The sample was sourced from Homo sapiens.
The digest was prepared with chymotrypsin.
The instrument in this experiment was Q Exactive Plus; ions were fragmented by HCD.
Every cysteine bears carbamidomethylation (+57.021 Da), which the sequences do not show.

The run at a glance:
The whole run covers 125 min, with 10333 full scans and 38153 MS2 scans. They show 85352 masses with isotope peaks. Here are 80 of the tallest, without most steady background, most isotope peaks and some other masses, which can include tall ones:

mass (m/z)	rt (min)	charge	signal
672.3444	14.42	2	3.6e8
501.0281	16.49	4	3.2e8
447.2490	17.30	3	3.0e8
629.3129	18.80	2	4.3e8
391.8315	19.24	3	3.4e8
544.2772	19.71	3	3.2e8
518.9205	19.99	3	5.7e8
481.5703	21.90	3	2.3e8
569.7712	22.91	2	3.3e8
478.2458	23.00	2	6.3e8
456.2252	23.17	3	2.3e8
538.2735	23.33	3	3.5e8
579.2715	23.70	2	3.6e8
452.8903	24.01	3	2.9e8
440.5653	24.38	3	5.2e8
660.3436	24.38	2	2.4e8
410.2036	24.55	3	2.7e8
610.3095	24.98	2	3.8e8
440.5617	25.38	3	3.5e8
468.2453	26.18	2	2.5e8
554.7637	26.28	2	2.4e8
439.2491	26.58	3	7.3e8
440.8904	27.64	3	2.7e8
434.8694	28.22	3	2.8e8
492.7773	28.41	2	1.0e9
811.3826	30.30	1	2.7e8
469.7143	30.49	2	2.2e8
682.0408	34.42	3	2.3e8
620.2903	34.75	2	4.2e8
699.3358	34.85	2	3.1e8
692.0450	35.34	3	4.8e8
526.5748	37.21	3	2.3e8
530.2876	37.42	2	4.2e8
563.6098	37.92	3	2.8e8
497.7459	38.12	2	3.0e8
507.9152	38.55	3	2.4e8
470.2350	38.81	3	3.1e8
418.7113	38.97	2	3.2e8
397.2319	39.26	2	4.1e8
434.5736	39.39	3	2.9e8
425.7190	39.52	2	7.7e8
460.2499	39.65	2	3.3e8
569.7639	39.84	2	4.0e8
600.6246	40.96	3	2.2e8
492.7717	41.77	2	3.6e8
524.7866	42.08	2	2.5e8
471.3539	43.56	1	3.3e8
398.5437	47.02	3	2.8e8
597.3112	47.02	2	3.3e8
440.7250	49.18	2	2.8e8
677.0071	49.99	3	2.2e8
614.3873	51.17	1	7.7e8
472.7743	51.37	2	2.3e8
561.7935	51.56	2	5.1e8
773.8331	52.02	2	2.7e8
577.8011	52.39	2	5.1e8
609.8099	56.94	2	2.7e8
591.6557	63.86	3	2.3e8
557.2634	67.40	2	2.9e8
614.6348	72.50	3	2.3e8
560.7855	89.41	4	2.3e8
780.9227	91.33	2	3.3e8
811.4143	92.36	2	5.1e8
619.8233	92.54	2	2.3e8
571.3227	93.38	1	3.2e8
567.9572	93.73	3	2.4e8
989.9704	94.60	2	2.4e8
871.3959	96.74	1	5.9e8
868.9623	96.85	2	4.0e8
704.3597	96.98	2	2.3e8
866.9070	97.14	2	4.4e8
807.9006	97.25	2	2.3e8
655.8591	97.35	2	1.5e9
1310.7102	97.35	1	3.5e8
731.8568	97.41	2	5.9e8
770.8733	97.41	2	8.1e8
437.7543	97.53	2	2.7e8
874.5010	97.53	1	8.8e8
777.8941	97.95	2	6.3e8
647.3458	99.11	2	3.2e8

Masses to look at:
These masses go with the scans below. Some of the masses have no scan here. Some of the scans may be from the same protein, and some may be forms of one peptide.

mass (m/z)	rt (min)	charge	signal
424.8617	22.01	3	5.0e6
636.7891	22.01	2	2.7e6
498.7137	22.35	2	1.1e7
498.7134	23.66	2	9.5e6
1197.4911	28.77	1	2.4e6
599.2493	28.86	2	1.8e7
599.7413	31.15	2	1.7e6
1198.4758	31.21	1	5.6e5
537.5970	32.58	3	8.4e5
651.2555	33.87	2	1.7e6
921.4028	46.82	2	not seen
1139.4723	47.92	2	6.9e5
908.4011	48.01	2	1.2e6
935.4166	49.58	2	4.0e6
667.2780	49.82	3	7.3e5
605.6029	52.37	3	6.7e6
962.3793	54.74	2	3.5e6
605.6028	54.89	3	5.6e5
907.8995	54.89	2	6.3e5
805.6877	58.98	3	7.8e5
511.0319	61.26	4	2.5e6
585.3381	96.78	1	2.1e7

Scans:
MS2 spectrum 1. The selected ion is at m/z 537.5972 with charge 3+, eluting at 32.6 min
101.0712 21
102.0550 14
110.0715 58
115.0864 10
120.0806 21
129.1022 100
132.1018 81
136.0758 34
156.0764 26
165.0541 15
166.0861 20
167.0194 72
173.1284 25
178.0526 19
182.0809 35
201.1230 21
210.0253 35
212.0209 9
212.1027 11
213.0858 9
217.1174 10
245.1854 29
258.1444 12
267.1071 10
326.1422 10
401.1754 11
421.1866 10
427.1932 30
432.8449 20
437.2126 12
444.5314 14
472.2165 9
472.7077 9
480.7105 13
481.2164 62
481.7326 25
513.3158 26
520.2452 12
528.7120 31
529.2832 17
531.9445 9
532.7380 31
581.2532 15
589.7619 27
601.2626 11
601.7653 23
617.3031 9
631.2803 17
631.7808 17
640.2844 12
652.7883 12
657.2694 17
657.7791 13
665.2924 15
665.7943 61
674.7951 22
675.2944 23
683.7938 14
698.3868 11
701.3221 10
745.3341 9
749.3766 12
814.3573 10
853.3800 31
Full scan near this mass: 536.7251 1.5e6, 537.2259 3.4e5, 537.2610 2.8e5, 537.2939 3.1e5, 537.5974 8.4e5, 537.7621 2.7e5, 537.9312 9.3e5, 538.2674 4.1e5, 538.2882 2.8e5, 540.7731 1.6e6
Putative IDs:
- KSQHQEDPNNTSLL: 0.90
From: Nipped-B-like protein (NIPBL, Q6KC79)
Marked peaks: y1 at 132.1018 | SQHQ internal at 481.2164 | immonium H at 110.0715 | b9++ at 532.7380 | b7 at 853.3800 | b7++ at 427.1932 | y2 at 245.1854 | b10++ at 589.7619 | b12-NH3++ at 675.2944 | b12-H2O++ at 674.7951 | immonium Q at 101.0712 | b11-H2O++ M+1 at 631.7808 | b11-H2O++ at 631.2803 | b10-NH3++ at 581.2532 | b12++ at 683.7938 | immonium E at 102.0550 | b11++ at 640.2844

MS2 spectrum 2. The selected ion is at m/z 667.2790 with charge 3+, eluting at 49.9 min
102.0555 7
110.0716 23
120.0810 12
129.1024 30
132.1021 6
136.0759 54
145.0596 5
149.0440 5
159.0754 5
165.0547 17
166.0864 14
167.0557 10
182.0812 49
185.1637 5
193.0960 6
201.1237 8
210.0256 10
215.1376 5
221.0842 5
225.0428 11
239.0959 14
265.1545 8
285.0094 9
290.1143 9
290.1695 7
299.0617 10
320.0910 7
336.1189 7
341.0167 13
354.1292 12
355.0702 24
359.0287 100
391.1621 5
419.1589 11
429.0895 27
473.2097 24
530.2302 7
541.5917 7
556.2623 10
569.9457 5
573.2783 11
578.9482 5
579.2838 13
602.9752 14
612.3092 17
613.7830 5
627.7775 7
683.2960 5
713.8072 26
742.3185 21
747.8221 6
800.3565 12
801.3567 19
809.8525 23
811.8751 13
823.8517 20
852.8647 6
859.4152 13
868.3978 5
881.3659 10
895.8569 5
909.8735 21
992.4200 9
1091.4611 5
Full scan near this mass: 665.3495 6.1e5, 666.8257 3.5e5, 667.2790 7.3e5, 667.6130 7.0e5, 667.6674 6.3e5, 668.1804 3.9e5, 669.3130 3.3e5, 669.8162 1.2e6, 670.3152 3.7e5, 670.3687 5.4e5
Putative IDs:
- RGGSDGYGSGRGFGDGYN(+0.98)GY: 0.90
From: Heterogeneous nuclear ribonucleoproteins A2/B1 (HNRNPA2B1, P22626)
Marked peaks: immonium Y at 136.0759 | y1 at 182.0812 | b15++ at 713.8072 | b5 at 473.2097 | b16++ at 742.3185 | b19++ at 909.8735 | b17++ at 823.8517 | immonium F at 120.0810 | y3 at 354.1292 | b18++ at 881.3659 | b6 at 530.2302 | y3-H2O at 336.1189 | b13++ at 627.7775

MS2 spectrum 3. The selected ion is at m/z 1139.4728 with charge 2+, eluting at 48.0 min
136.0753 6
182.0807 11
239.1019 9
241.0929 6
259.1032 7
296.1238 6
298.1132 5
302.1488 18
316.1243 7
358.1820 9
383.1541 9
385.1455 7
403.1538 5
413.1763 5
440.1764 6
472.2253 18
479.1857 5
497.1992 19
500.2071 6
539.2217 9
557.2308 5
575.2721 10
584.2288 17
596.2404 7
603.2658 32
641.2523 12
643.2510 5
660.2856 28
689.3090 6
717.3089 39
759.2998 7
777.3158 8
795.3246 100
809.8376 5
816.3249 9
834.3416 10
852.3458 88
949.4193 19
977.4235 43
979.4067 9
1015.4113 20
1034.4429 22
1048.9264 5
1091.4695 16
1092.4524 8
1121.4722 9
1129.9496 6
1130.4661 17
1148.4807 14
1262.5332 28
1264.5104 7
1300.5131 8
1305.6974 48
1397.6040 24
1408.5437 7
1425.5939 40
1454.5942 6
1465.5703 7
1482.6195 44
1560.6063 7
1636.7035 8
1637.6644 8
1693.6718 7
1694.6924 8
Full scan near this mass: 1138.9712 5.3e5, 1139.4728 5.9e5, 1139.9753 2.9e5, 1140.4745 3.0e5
Putative IDs:
- GGSRNMGGPYGGGNYGPGGSGGSGGY as its M+1 isotope: 0.99
From: Heterogeneous nuclear ribonucleoproteins A2/B1 (HNRNPA2B1, P22626)
Marked peaks: y10 at 795.3246 | y11 at 852.3458 | b16 at 1482.6195 | b10 at 977.4235 | b15 at 1425.5939 | b8 at 717.3089 | b6 at 603.2658 | b7 at 660.2856 | b14 at 1262.5332 | a15 at 1397.6040 | b11 at 1034.4429 | y12 at 1015.4113 | y6 at 497.1992 | b5 at 472.2253 | parent-NH3++ at 1130.4661 | y7 at 584.2288 | b12 at 1091.4695 | b13 at 1148.4807 | y8 at 641.2523 | y1 at 182.0807 | a6 at 575.2721 | y11-H2O at 834.3416 | y2 at 239.1019 | b4 at 358.1820 | y4 at 383.1541 | y16 at 1300.5131 | y10-H2O at 777.3158 | GGSG internal at 259.1032 | y5 at 440.1764 | y3 at 296.1238 | a8 at 689.3090 | immonium Y at 136.0753 | y6-H2O at 479.1857 | b18-H2O++ at 809.8376 | PGGSGG internal at 413.1763

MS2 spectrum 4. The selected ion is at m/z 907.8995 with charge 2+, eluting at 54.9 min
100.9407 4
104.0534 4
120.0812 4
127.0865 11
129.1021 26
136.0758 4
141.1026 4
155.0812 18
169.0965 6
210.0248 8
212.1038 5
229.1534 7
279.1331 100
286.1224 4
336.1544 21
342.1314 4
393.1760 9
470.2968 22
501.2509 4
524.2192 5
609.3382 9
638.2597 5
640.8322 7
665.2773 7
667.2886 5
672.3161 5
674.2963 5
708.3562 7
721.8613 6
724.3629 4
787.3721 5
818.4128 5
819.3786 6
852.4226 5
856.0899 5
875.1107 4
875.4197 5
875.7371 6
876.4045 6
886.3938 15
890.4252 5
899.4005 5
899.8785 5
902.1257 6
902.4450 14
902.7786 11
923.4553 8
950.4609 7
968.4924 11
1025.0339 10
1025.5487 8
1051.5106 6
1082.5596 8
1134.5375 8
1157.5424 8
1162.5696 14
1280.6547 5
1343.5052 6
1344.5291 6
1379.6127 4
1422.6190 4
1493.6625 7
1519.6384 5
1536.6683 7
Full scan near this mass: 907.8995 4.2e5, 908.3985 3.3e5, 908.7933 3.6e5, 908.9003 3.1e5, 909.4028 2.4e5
Putative IDs:
- GPMKSGNFGGSR(+0.98)NMGGPY: 0.90
From: Heterogeneous nuclear ribonucleoproteins A2/B1 (HNRNPA2B1, P22626)
Marked peaks: y2 at 279.1331 | y3 at 336.1544 | b2 at 155.0812 | a2 at 127.0865 | y4 at 393.1760 | b16 at 1536.6683 | b8 at 819.3786 | b9 at 876.4045 | b7 at 672.3161 | y6 at 638.2597 | b16-NH3 at 1519.6384 | GGP internal at 212.1038 | parent-NH3++ at 899.4005 | y5 at 524.2192 | b5 at 501.2509 | immonium M at 104.0534 | b14 at 1422.6190 | immonium F at 120.0812 | b3 at 286.1224 | immonium Y at 136.0758

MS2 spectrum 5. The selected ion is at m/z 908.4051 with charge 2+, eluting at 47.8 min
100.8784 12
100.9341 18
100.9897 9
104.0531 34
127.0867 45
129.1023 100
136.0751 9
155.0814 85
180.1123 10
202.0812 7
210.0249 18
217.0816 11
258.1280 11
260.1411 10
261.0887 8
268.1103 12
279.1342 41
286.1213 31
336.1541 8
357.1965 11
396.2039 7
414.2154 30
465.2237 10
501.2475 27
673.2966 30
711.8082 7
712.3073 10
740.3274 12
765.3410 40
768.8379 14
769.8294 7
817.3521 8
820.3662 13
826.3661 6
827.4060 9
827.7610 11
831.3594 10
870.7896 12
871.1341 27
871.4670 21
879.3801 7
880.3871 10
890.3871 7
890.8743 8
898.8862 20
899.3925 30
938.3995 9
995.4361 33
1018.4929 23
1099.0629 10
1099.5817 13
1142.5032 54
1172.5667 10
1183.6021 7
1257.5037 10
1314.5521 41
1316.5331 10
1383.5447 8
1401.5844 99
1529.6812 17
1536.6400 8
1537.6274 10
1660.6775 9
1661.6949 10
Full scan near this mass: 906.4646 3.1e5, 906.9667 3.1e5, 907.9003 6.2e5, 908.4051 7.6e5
Putative IDs:
- GPMKSGN(+0.98)FGGSRNMGGPY as its M+1 isotope: 0.90
From: Heterogeneous nuclear ribonucleoproteins A2/B1 (HNRNPA2B1, P22626)
Marked peaks: y14 at 1401.5844 | b2 at 155.0814 | y11 at 1142.5032 | a2 at 127.0867 | y13 at 1314.5521 | y2 at 279.1342 | y15++ at 765.3410 | immonium M at 104.0531 | y10 at 995.4361 | b3 at 286.1213 | parent-NH3++ at 899.3925 | b4 at 414.2154 | b7 at 673.2966 | b5 at 501.2475 | parent-H2O++ at 898.8862 | y15 at 1529.6812 | b16++ at 768.8379 | b8 at 820.3662 | b15++ at 740.3274 | b3-H2O at 268.1103 | a3 at 258.1280 | PMK internal at 357.1965 | b14++ M+1 at 712.3073 | MK internal at 260.1411 | immonium Y at 136.0751 | y3 at 336.1541 | b14++ at 711.8082 | y17++ at 879.3801 | b4-H2O at 396.2039 | GGS internal at 202.0812

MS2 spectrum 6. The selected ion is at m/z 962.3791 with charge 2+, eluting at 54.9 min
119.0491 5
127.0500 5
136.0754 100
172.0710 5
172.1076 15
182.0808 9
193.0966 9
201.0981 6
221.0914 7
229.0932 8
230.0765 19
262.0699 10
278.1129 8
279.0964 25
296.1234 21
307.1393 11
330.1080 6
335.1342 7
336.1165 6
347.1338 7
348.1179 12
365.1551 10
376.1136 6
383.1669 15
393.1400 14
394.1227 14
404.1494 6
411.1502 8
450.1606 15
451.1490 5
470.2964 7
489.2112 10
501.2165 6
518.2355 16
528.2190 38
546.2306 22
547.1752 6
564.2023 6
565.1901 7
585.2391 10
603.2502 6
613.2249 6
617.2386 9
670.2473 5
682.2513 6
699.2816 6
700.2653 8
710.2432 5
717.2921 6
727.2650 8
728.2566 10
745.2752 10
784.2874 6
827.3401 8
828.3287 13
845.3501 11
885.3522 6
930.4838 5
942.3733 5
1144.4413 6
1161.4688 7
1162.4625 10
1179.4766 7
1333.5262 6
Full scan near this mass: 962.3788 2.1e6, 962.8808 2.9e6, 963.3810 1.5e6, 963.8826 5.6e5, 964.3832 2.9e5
Putative IDs:
- GGGGPGYGNQGGGYGGGYDNY: 0.99
From: Heterogeneous nuclear ribonucleoproteins A2/B1 (HNRNPA2B1, P22626)
Marked peaks: immonium Y at 136.0754 | b7-H2O at 528.2190 | y2-NH3 at 279.0964 | b7 at 546.2306 | y2 at 296.1234 | DN internal at 230.0765 | a7 at 518.2355 | b6 at 383.1669 | GYDN internal at 450.1606 | y3-H2O at 393.1400 | y3-NH3 at 394.1227 | b10-NH3 at 828.3287 | b10 at 845.3501 | b8-H2O at 585.2391 | PGYGN internal at 489.2112 | y7 at 745.2752 | y7-NH3 at 728.2566 | b6-H2O at 365.1551 | GY-CO internal at 193.0966 | y1 at 182.0808 | y7-H2O at 727.2650 | y3 at 411.1502 | b4 at 229.0932 | y2-H2O at 278.1129 | b9-NH3 at 700.2653 | b10-H2O at 827.3401 | YGN internal at 335.1342 | b14-H2O at 1161.4688 | b14 at 1179.4766 | GY internal at 221.0914 | a4 at 201.0981 | b9 at 717.2921 | GYD internal at 336.1165 | y5-H2O at 613.2249 | b9-H2O at 699.2816 | b11-NH3 at 885.3522 | b8 at 603.2502 | b17-NH3 at 1333.5262 | b3 at 172.0710 | y6-H2O at 670.2473 | b12-NH3 at 942.3733

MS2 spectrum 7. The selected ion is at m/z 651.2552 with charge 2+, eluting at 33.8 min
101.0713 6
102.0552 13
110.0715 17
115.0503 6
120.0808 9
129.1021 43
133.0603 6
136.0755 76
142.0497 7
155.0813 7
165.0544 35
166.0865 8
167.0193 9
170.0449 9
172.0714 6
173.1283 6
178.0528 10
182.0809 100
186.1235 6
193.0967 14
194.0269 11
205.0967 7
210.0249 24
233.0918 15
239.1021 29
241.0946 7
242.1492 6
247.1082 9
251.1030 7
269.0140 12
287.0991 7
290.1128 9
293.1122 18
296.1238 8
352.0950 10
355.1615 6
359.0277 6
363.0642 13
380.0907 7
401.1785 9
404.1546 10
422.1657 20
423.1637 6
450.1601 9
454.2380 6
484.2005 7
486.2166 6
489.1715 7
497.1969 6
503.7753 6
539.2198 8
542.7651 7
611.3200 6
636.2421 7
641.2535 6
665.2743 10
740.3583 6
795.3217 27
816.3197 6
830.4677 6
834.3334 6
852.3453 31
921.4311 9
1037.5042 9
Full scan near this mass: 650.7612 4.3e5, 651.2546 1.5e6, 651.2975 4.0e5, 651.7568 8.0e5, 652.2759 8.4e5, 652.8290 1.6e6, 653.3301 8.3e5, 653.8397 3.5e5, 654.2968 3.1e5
Putative IDs:
- GGGN(+0.98)YGPGGSGGSGGY: 0.95
From: Heterogeneous nuclear ribonucleoproteins A2/B1 (HNRNPA2B1, P22626)
Marked peaks: y1 at 182.0809 | immonium Y at 136.0755 | y11 at 852.3453 | y2 at 239.1021 | y10 at 795.3217 | y5-H2O at 422.1657 | b5 at 450.1601 | y3 at 296.1238 | GP internal at 155.0813 | b4 at 287.0991 | b6-H2O at 489.1715 | y6 at 497.1969 | y11-H2O at 834.3334 | b2 at 115.0503 | y8 at 641.2535 | b3 at 172.0714

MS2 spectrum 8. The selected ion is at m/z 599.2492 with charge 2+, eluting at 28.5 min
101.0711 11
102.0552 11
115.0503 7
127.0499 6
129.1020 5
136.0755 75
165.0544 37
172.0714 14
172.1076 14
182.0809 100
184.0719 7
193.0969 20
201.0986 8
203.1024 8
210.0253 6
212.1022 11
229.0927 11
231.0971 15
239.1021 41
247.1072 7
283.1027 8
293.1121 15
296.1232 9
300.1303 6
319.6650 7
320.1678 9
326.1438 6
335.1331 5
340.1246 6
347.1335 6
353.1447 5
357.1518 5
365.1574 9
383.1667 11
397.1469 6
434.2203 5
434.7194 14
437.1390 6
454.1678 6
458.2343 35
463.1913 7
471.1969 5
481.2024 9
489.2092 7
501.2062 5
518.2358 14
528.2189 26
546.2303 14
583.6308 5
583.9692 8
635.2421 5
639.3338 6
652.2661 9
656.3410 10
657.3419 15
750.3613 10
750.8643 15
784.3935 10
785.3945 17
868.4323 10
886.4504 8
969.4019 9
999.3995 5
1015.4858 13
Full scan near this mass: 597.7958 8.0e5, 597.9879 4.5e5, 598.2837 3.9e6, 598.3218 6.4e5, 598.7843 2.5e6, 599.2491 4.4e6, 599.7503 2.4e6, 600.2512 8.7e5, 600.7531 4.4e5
Compared with scan 6, this peptide measures about 726.26 Da lighter. The peaks in common include scan 6's b3, b4, b6, b7 and y1.
Putative IDs:
- GGGGPGYGNQGGGY: 0.99
From: Heterogeneous nuclear ribonucleoproteins A2/B1 (HNRNPA2B1, P22626) (or a close relative)
Marked peaks: y1 at 182.0809 | immonium Y at 136.0755 | y2 at 239.1021 | b7-H2O at 528.2189 | b3 at 172.0714 | a7 at 518.2358 | b7 at 546.2303 | GGP internal at 212.1022 | b6 at 383.1667 | b4 at 229.0927 | immonium Q at 101.0711 | y7 at 652.2661 | y5 at 481.2024 | y3 at 296.1232 | y10 at 969.4019 | b6-H2O at 365.1574 | a4 at 201.0986 | PGYGN internal at 489.2092 | YGNQ internal at 463.1913 | b2 at 115.0503 | GNQ internal at 300.1303 | b5 at 326.1438 | y4 at 353.1447 | GNQG internal at 357.1518 | y7-NH3 at 635.2421 | y4-H2O at 335.1331

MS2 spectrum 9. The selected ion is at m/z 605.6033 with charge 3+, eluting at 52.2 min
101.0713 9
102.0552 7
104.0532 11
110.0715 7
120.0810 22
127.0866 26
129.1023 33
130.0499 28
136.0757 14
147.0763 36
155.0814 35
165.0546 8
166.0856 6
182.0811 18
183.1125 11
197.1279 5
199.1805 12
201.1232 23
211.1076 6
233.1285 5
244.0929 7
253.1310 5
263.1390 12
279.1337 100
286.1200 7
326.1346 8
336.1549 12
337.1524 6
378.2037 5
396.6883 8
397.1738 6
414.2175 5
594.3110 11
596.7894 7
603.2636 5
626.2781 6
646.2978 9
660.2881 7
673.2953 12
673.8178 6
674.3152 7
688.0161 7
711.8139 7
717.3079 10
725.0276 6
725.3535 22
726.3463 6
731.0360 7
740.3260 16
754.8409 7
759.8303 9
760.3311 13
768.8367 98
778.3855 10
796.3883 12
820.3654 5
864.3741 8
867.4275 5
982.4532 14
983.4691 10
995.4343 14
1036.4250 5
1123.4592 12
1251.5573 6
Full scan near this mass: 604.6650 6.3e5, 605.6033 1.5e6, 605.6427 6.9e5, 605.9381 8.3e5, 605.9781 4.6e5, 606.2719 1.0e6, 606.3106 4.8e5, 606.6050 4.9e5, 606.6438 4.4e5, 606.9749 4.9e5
Same neutral mass as scan 4, at another charge, but 3 min earlier. A modification may sit on another residue here, which would move the fragments between the two sites. Shared peaks include scan 4's b2, b3, y2 and y3.
Putative IDs:
- GPMKSGN(+0.98)FGGSRNMGGPY: 0.95
From: Heterogeneous nuclear ribonucleoproteins A2/B1 (HNRNPA2B1, P22626)
Marked peaks: y2 at 279.1337 | b16++ at 768.8367 | b2 at 155.0814 | a2 at 127.0866 | immonium F at 120.0810 | y1 at 182.0811 | b15++ at 740.3260 | y10 at 995.4343 | immonium Y at 136.0757 | b16-NH3++ at 760.3311 | y3 at 336.1549 | b7 at 673.2953 | immonium M at 104.0532 | b13++ at 646.2978 | b16-H2O++ at 759.8303 | y8-NH3 at 864.3741 | b3 at 286.1200 | b14++ at 711.8139 | b7++ at 337.1524 | b8 at 820.3654 | b4 at 414.2175

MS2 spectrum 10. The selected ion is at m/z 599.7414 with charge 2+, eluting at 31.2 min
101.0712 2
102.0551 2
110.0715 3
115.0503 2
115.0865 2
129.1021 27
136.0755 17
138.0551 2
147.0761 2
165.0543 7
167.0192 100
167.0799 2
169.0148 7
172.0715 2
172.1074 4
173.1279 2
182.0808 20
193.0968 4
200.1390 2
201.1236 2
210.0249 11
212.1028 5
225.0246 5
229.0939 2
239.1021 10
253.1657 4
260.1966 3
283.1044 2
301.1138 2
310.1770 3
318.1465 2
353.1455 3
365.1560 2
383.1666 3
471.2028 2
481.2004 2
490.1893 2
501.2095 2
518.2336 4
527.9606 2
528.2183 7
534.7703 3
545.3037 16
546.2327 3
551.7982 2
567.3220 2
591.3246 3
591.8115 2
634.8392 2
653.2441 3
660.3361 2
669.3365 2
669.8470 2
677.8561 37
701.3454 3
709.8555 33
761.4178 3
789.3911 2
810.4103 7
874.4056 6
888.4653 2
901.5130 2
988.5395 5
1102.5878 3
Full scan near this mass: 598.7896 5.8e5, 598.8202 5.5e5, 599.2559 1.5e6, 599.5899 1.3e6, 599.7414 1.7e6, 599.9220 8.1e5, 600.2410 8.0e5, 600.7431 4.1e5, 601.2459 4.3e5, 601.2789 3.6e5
Relative to scan 8, this peptide measures about 0.98 Da heavier. The peaks in common include scan 8's b3, b4, b6, b7, y1, y2, y4 and y5. Shifted by that mass: that scan's y7 to 653.2441.
Putative IDs:
- GGGGPGYGN(+0.98)QGGGY: 0.90
- GGGGPGYGNQ(+0.98)GGGY: 0.05
From: Heterogeneous nuclear ribonucleoproteins A2/B1 (HNRNPA2B1, P22626) (or a close relative)
Marked peaks for the leading candidate: y1 at 182.0808 | immonium Y at 136.0755 | y2 at 239.1021 | b7-H2O at 528.2183 | a7 at 518.2336 | b6 at 383.1666 | y7 at 653.2441 | b7 at 546.2327 | y4 at 353.1455 | b3 at 172.0715 | b4 at 229.0939 | immonium Q at 101.0712 | b6-H2O at 365.1560 | y5 at 481.2004 | b2 at 115.0503

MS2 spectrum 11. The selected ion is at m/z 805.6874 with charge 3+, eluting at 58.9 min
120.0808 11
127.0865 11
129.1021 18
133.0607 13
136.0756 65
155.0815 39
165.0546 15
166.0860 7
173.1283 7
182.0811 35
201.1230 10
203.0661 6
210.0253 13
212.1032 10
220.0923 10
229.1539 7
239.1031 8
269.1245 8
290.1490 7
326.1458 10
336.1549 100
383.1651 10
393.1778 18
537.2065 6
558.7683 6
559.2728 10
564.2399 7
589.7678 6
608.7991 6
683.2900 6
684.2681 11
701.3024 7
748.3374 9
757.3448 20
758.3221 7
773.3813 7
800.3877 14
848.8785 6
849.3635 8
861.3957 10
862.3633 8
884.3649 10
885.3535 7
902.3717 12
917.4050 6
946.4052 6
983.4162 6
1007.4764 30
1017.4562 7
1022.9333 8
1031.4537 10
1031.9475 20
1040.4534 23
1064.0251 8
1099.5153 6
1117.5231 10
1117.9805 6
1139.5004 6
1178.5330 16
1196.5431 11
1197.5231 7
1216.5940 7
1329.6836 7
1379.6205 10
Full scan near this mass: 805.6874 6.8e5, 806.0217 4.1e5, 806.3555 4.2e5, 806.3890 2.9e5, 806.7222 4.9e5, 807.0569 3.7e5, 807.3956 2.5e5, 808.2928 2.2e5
Putative IDs:
- GGGPGGGNFGGSPGYGGGR(+28.03)GGYGGGGPGY: 0.80
- something unlisted: 0.20
From: Heterogeneous nuclear ribonucleoproteins A2/B1 (HNRNPA2B1, P22626), if the peptide is right
Marked peaks: y3 at 336.1549 | immonium Y at 136.0756 | GP internal at 155.0815 | y1 at 182.0811 | b26++ at 1040.4534 | y17++ at 757.3448 | b26-NH3++ at 1031.9475 | y4 at 393.1778 | b12 at 902.3717 | b9-NH3 at 684.2681 | GP-CO internal at 127.0865 | immonium F at 120.0808 | y14 at 1196.5431 | b6 at 383.1651 | GGP internal at 212.1032 | b5 at 326.1458 | b26-H2O++ at 1031.4537 | b12-H2O at 884.3649 | y2 at 239.1031 | b4 at 269.1245 | y20-NH3++ at 849.3635 | b10 at 758.3221 | y7 at 564.2399 | b9 at 701.3024 | b12-NH3 at 885.3535 | b8-NH3 at 537.2065 | b9-H2O at 683.2900 | b22-H2O++ at 917.4050 | y20-H2O++ at 848.8785 | b23-NH3++ at 946.4052

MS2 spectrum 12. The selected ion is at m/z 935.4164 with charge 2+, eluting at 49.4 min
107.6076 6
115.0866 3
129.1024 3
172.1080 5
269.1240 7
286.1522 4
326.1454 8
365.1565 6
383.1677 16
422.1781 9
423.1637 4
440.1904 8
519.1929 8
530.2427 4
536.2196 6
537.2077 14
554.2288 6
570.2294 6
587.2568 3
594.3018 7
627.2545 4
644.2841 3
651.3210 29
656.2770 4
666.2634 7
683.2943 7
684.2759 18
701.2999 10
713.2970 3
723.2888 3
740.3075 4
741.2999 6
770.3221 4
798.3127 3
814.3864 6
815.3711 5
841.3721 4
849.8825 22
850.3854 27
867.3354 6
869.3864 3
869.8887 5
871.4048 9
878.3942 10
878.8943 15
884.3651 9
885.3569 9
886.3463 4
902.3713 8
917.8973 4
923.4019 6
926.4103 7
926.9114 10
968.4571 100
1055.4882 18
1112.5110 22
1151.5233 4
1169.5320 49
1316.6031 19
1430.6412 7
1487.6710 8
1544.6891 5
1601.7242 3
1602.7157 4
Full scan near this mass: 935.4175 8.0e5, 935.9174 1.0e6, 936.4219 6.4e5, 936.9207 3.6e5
Putative IDs:
- GGGPGGGNFGGSPGYGGGR(+28.03)GGY: 0.80
- something unlisted: 0.20
From: Heterogeneous nuclear ribonucleoproteins A2/B1 (HNRNPA2B1, P22626), if the peptide is right
Marked peaks: y10 at 968.4571 | y13 at 1169.5320 | y7 at 651.3210 | y19++ M+1 at 850.3854 | y12 at 1112.5110 | y19++ at 849.8825 | y14 at 1316.6031 | b9-NH3 at 684.2759 | y11 at 1055.4882 | b6 at 383.1677 | y20++ M+1 at 878.8943 | b8-NH3 at 537.2077 | parent-NH3++ at 926.9114 | b9 at 701.2999 | y20++ at 878.3942 | b7-H2O at 422.1781 | b12-NH3 at 885.3569 | b12-H2O at 884.3651 | y9 at 871.4048 | b12 at 902.3713 | b5 at 326.1454 | b7 at 440.1904 | y16 at 1487.6710 | y15 at 1430.6412 | b4 at 269.1240 | parent-H2O++ at 926.4103 | b9-H2O at 683.2943 | y6 at 594.3018 | b8-H2O at 536.2196 | y8 at 814.3864 | b10-NH3 at 741.2999 | b6-H2O at 365.1565 | b8 at 554.2288 | y20-NH3++ at 869.8887 | y17 at 1544.6891 | y19-NH3++ at 841.3721 | y13-H2O at 1151.5233 | b10-H2O at 740.3075 | b11-NH3 at 798.3127 | y20-H2O++ at 869.3864

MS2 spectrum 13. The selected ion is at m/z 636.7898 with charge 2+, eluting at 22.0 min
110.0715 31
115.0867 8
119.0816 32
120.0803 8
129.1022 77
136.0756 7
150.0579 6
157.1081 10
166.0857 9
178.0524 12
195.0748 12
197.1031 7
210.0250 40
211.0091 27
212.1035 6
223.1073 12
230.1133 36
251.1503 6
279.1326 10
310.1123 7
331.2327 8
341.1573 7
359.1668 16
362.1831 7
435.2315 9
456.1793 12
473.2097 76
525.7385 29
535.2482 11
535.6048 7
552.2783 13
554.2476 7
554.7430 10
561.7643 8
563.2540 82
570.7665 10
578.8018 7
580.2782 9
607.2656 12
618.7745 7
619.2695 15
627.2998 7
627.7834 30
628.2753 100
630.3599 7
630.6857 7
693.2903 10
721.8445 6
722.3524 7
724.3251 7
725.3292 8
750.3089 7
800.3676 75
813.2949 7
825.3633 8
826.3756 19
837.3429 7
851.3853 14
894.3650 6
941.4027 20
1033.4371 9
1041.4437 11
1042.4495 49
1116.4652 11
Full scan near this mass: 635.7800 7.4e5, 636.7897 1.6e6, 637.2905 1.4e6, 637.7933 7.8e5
Putative IDs:
- RGGSDGYGSGRGF: 0.99
From: Heterogeneous nuclear ribonucleoproteins A2/B1 (HNRNPA2B1, P22626)
Marked peaks: parent-NH3++ at 628.2753 | y6-NH3 at 563.2540 | b5 at 473.2097 | y8 at 800.3676 | parent-H2O++ at 627.7834 | b11++ at 525.7385 | y2 at 223.1073 | b5-NH3 at 456.1793 | y12 at 1116.4652 | y11-H2O at 1041.4437 | b7 at 693.2903 | b11-NH3 at 1033.4371 | y1 at 166.0857 | y6 at 580.2782 | y7-H2O at 725.3292 | immonium F at 120.0803 | b8 at 750.3089 | b9 at 837.3429 | y3-NH3 at 362.1831 | b4-NH3 at 341.1573 | b12++ at 554.2476 | b2-NH3 at 197.1031 | immonium Y at 136.0756 | b10 at 894.3650

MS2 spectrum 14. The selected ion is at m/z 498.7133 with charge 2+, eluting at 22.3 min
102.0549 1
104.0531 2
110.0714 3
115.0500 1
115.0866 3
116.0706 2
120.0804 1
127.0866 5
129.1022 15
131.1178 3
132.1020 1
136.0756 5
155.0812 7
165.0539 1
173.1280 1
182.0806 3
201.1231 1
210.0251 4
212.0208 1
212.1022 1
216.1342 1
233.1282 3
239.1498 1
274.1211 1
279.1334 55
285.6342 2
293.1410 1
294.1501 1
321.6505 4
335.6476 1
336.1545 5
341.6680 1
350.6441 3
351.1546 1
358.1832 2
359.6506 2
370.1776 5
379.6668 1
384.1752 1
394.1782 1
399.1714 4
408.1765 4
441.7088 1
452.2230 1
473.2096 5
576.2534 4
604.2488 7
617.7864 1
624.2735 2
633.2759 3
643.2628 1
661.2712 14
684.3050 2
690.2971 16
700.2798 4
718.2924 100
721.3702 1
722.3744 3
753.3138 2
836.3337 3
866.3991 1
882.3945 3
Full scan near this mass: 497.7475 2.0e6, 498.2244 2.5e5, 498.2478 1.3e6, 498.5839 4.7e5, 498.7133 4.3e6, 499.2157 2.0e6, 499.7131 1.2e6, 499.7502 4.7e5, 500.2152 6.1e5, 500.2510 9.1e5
Compared with scan 4, this peptide measures about 818.37 Da lighter. Recurring here: scan 4's y2 and y3. Shifted by that mass: scan 4's b14 to 604.2488 (b6 here), b16 to 718.2924 (b8 here).
Putative IDs:
- GGSRN(+0.98)MGGPY: 0.99
From: Heterogeneous nuclear ribonucleoproteins A2/B1 (HNRNPA2B1, P22626)
Marked peaks: b8 at 718.2924 | y2 at 279.1334 | a8 at 690.2971 | b7 at 661.2712 | b6 at 604.2488 | GP internal at 155.0812 | immonium Y at 136.0756 | GP-CO internal at 127.0866 | y3 at 336.1545 | b5 at 473.2096 | b9++ at 408.1765 | b8-H2O at 700.2798 | a6 at 576.2534 | b9-H2O++ at 399.1714 | y1 at 182.0806 | a7 at 633.2759 | b8-H2O++ at 350.6441 | immonium M at 104.0531 | b4 at 358.1832 | b8++ at 359.6506 | GGP internal at 212.1022 | b2 at 115.0500 | b7-H2O at 643.2628

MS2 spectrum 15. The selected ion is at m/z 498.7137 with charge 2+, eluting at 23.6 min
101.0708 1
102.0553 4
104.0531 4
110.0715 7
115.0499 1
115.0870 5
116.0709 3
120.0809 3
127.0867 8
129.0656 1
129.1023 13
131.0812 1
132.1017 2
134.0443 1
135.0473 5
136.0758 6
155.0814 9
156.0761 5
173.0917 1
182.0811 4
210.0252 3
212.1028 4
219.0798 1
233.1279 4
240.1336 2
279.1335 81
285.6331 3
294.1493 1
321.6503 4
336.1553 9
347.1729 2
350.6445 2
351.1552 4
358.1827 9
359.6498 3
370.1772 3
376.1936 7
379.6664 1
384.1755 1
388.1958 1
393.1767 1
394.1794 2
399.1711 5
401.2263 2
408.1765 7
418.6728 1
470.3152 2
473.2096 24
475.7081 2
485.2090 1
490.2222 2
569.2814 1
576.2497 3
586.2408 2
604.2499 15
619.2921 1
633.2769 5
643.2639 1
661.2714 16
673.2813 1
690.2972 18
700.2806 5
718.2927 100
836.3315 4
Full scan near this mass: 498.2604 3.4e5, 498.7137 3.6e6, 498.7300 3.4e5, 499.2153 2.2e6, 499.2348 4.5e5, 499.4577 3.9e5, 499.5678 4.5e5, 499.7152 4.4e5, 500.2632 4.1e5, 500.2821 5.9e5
The same precursor as scan 14. The peaks in common include that scan's b6, b7, b8, b8++, b9++, y1, y2 and y3.
Putative IDs:
- GGSRN(+0.98)MGGPY: 0.99
From: Heterogeneous nuclear ribonucleoproteins A2/B1 (HNRNPA2B1, P22626)
Marked peaks: b8 at 718.2927 | y2 at 279.1335 | b5 at 473.2096 | a8 at 690.2972 | b7 at 661.2714 | b6 at 604.2499 | GP internal at 155.0814 | b4 at 358.1827 | y3 at 336.1553 | GP-CO internal at 127.0867 | b9++ at 408.1765 | immonium Y at 136.0758 | b9-H2O++ at 399.1711 | b8-H2O at 700.2806 | a7 at 633.2769 | immonium M at 104.0531 | y1 at 182.0811 | GGP internal at 212.1028 | b8++ at 359.6498 | b6-H2O at 586.2408 | b8-H2O++ at 350.6445 | y4 at 393.1767 | b2 at 115.0499 | b7-H2O at 643.2639

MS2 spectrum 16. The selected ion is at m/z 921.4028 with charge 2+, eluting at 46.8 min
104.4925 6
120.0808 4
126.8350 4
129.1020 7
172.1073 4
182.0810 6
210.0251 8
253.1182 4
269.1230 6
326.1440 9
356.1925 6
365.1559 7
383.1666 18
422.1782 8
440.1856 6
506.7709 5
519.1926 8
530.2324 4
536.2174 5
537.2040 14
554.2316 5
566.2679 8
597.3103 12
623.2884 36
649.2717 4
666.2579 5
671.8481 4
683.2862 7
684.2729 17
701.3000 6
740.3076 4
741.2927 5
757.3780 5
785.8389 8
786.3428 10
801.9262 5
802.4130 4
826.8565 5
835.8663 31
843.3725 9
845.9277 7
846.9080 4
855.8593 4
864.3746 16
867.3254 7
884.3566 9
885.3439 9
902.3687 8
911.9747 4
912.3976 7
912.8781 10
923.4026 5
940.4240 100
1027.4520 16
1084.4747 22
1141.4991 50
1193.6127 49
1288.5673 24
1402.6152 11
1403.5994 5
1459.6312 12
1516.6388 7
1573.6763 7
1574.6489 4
Putative IDs:
- GGGPGGGNFGGSPGYGGGRGGY: 0.99
From: Heterogeneous nuclear ribonucleoproteins A2/B1 (HNRNPA2B1, P22626)
Marked peaks: y10 at 940.4240 | y13 at 1141.4991 | y7 at 623.2884 | y19++ at 835.8663 | y14 at 1288.5673 | y12 at 1084.4747 | b6 at 383.1666 | b9-NH3 at 684.2729 | y20++ at 864.3746 | y11 at 1027.4520 | b8-NH3 at 537.2040 | y16 at 1459.6312 | y15 at 1402.6152 | parent-NH3++ at 912.8781 | y8 at 786.3428 | b12-H2O at 884.3566 | y9 at 843.3725 | b12-NH3 at 885.3439 | b5 at 326.1440 | b12 at 902.3687 | y6 at 566.2679 | b7-H2O at 422.1782 | b9-H2O at 683.2862 | y17 at 1516.6388 | parent-H2O++ at 912.3976 | y18 at 1573.6763 | b6-H2O at 365.1559 | b9 at 701.3000 | b7 at 440.1856 | y1 at 182.0810 | b4 at 269.1230 | y10-NH3 at 923.4026 | b8 at 554.2316 | b10-NH3 at 741.2927 | b8-H2O at 536.2174 | y19-H2O++ at 826.8565 | PGGGNF internal at 530.2324 | y20-NH3++ at 855.8593 | immonium F at 120.0808 | b10-H2O at 740.3076

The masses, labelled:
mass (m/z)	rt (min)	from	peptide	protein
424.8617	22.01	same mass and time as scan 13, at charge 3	RGGSDGYGSGRGF	HNRNPA2B1
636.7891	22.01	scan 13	RGGSDGYGSGRGF	HNRNPA2B1
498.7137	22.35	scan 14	GGSRN(+0.98)MGGPY	HNRNPA2B1
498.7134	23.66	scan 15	GGSRN(+0.98)MGGPY	HNRNPA2B1
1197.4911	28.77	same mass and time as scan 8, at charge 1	GGGGPGYGNQGGGY	HNRNPA2B1 (or a close relative)
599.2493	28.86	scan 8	GGGGPGYGNQGGGY	HNRNPA2B1 (or a close relative)
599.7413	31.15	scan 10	GGGGPGYGN(+0.98)QGGGY (site uncertain)	HNRNPA2B1 (or a close relative)
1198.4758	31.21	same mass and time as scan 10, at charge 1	GGGGPGYGN(+0.98)QGGGY (site uncertain)	HNRNPA2B1 (or a close relative)
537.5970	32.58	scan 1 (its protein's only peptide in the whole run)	KSQHQEDPNNTSLL	NIPBL (rests on one peptide)
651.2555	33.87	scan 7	GGGN(+0.98)YGPGGSGGSGGY	HNRNPA2B1
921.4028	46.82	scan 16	GGGPGGGNFGGSPGYGGGRGGY	HNRNPA2B1
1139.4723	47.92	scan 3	GGSRNMGGPYGGGNYGPGGSGGSGGY as its M+1 isotope	HNRNPA2B1
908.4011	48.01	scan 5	GPMKSGN(+0.98)FGGSRNMGGPY as its M+1 isotope	HNRNPA2B1
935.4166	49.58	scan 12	GGGPGGGNFGGSPGYGGGR(+28.03)GGY (uncertain)	HNRNPA2B1, if the peptide is right
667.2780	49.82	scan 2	RGGSDGYGSGRGFGDGYN(+0.98)GY	HNRNPA2B1
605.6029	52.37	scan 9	GPMKSGN(+0.98)FGGSRNMGGPY	HNRNPA2B1
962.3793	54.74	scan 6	GGGGPGYGNQGGGYGGGYDNY	HNRNPA2B1
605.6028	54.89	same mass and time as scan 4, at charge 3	GPMKSGNFGGSR(+0.98)NMGGPY	HNRNPA2B1
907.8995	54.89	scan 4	GPMKSGNFGGSR(+0.98)NMGGPY	HNRNPA2B1
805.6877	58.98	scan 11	GGGPGGGNFGGSPGYGGGR(+28.03)GGYGGGGPGY (uncertain)	HNRNPA2B1, if the peptide is right
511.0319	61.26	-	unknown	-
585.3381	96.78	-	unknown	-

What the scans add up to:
- Scans 2, 3, 4, 5, 6, 7, 8, 9, 10, 13, 14, 15 and 16: 9 peptides of Heterogeneous nuclear ribonucleoproteins A2/B1 (HNRNPA2B1, P22626). These scans cover residues 228-290 and 314-347 of its 353 residues. 1 of the peptides could also come from a close relative. Scans 11 and 12 may belong here too.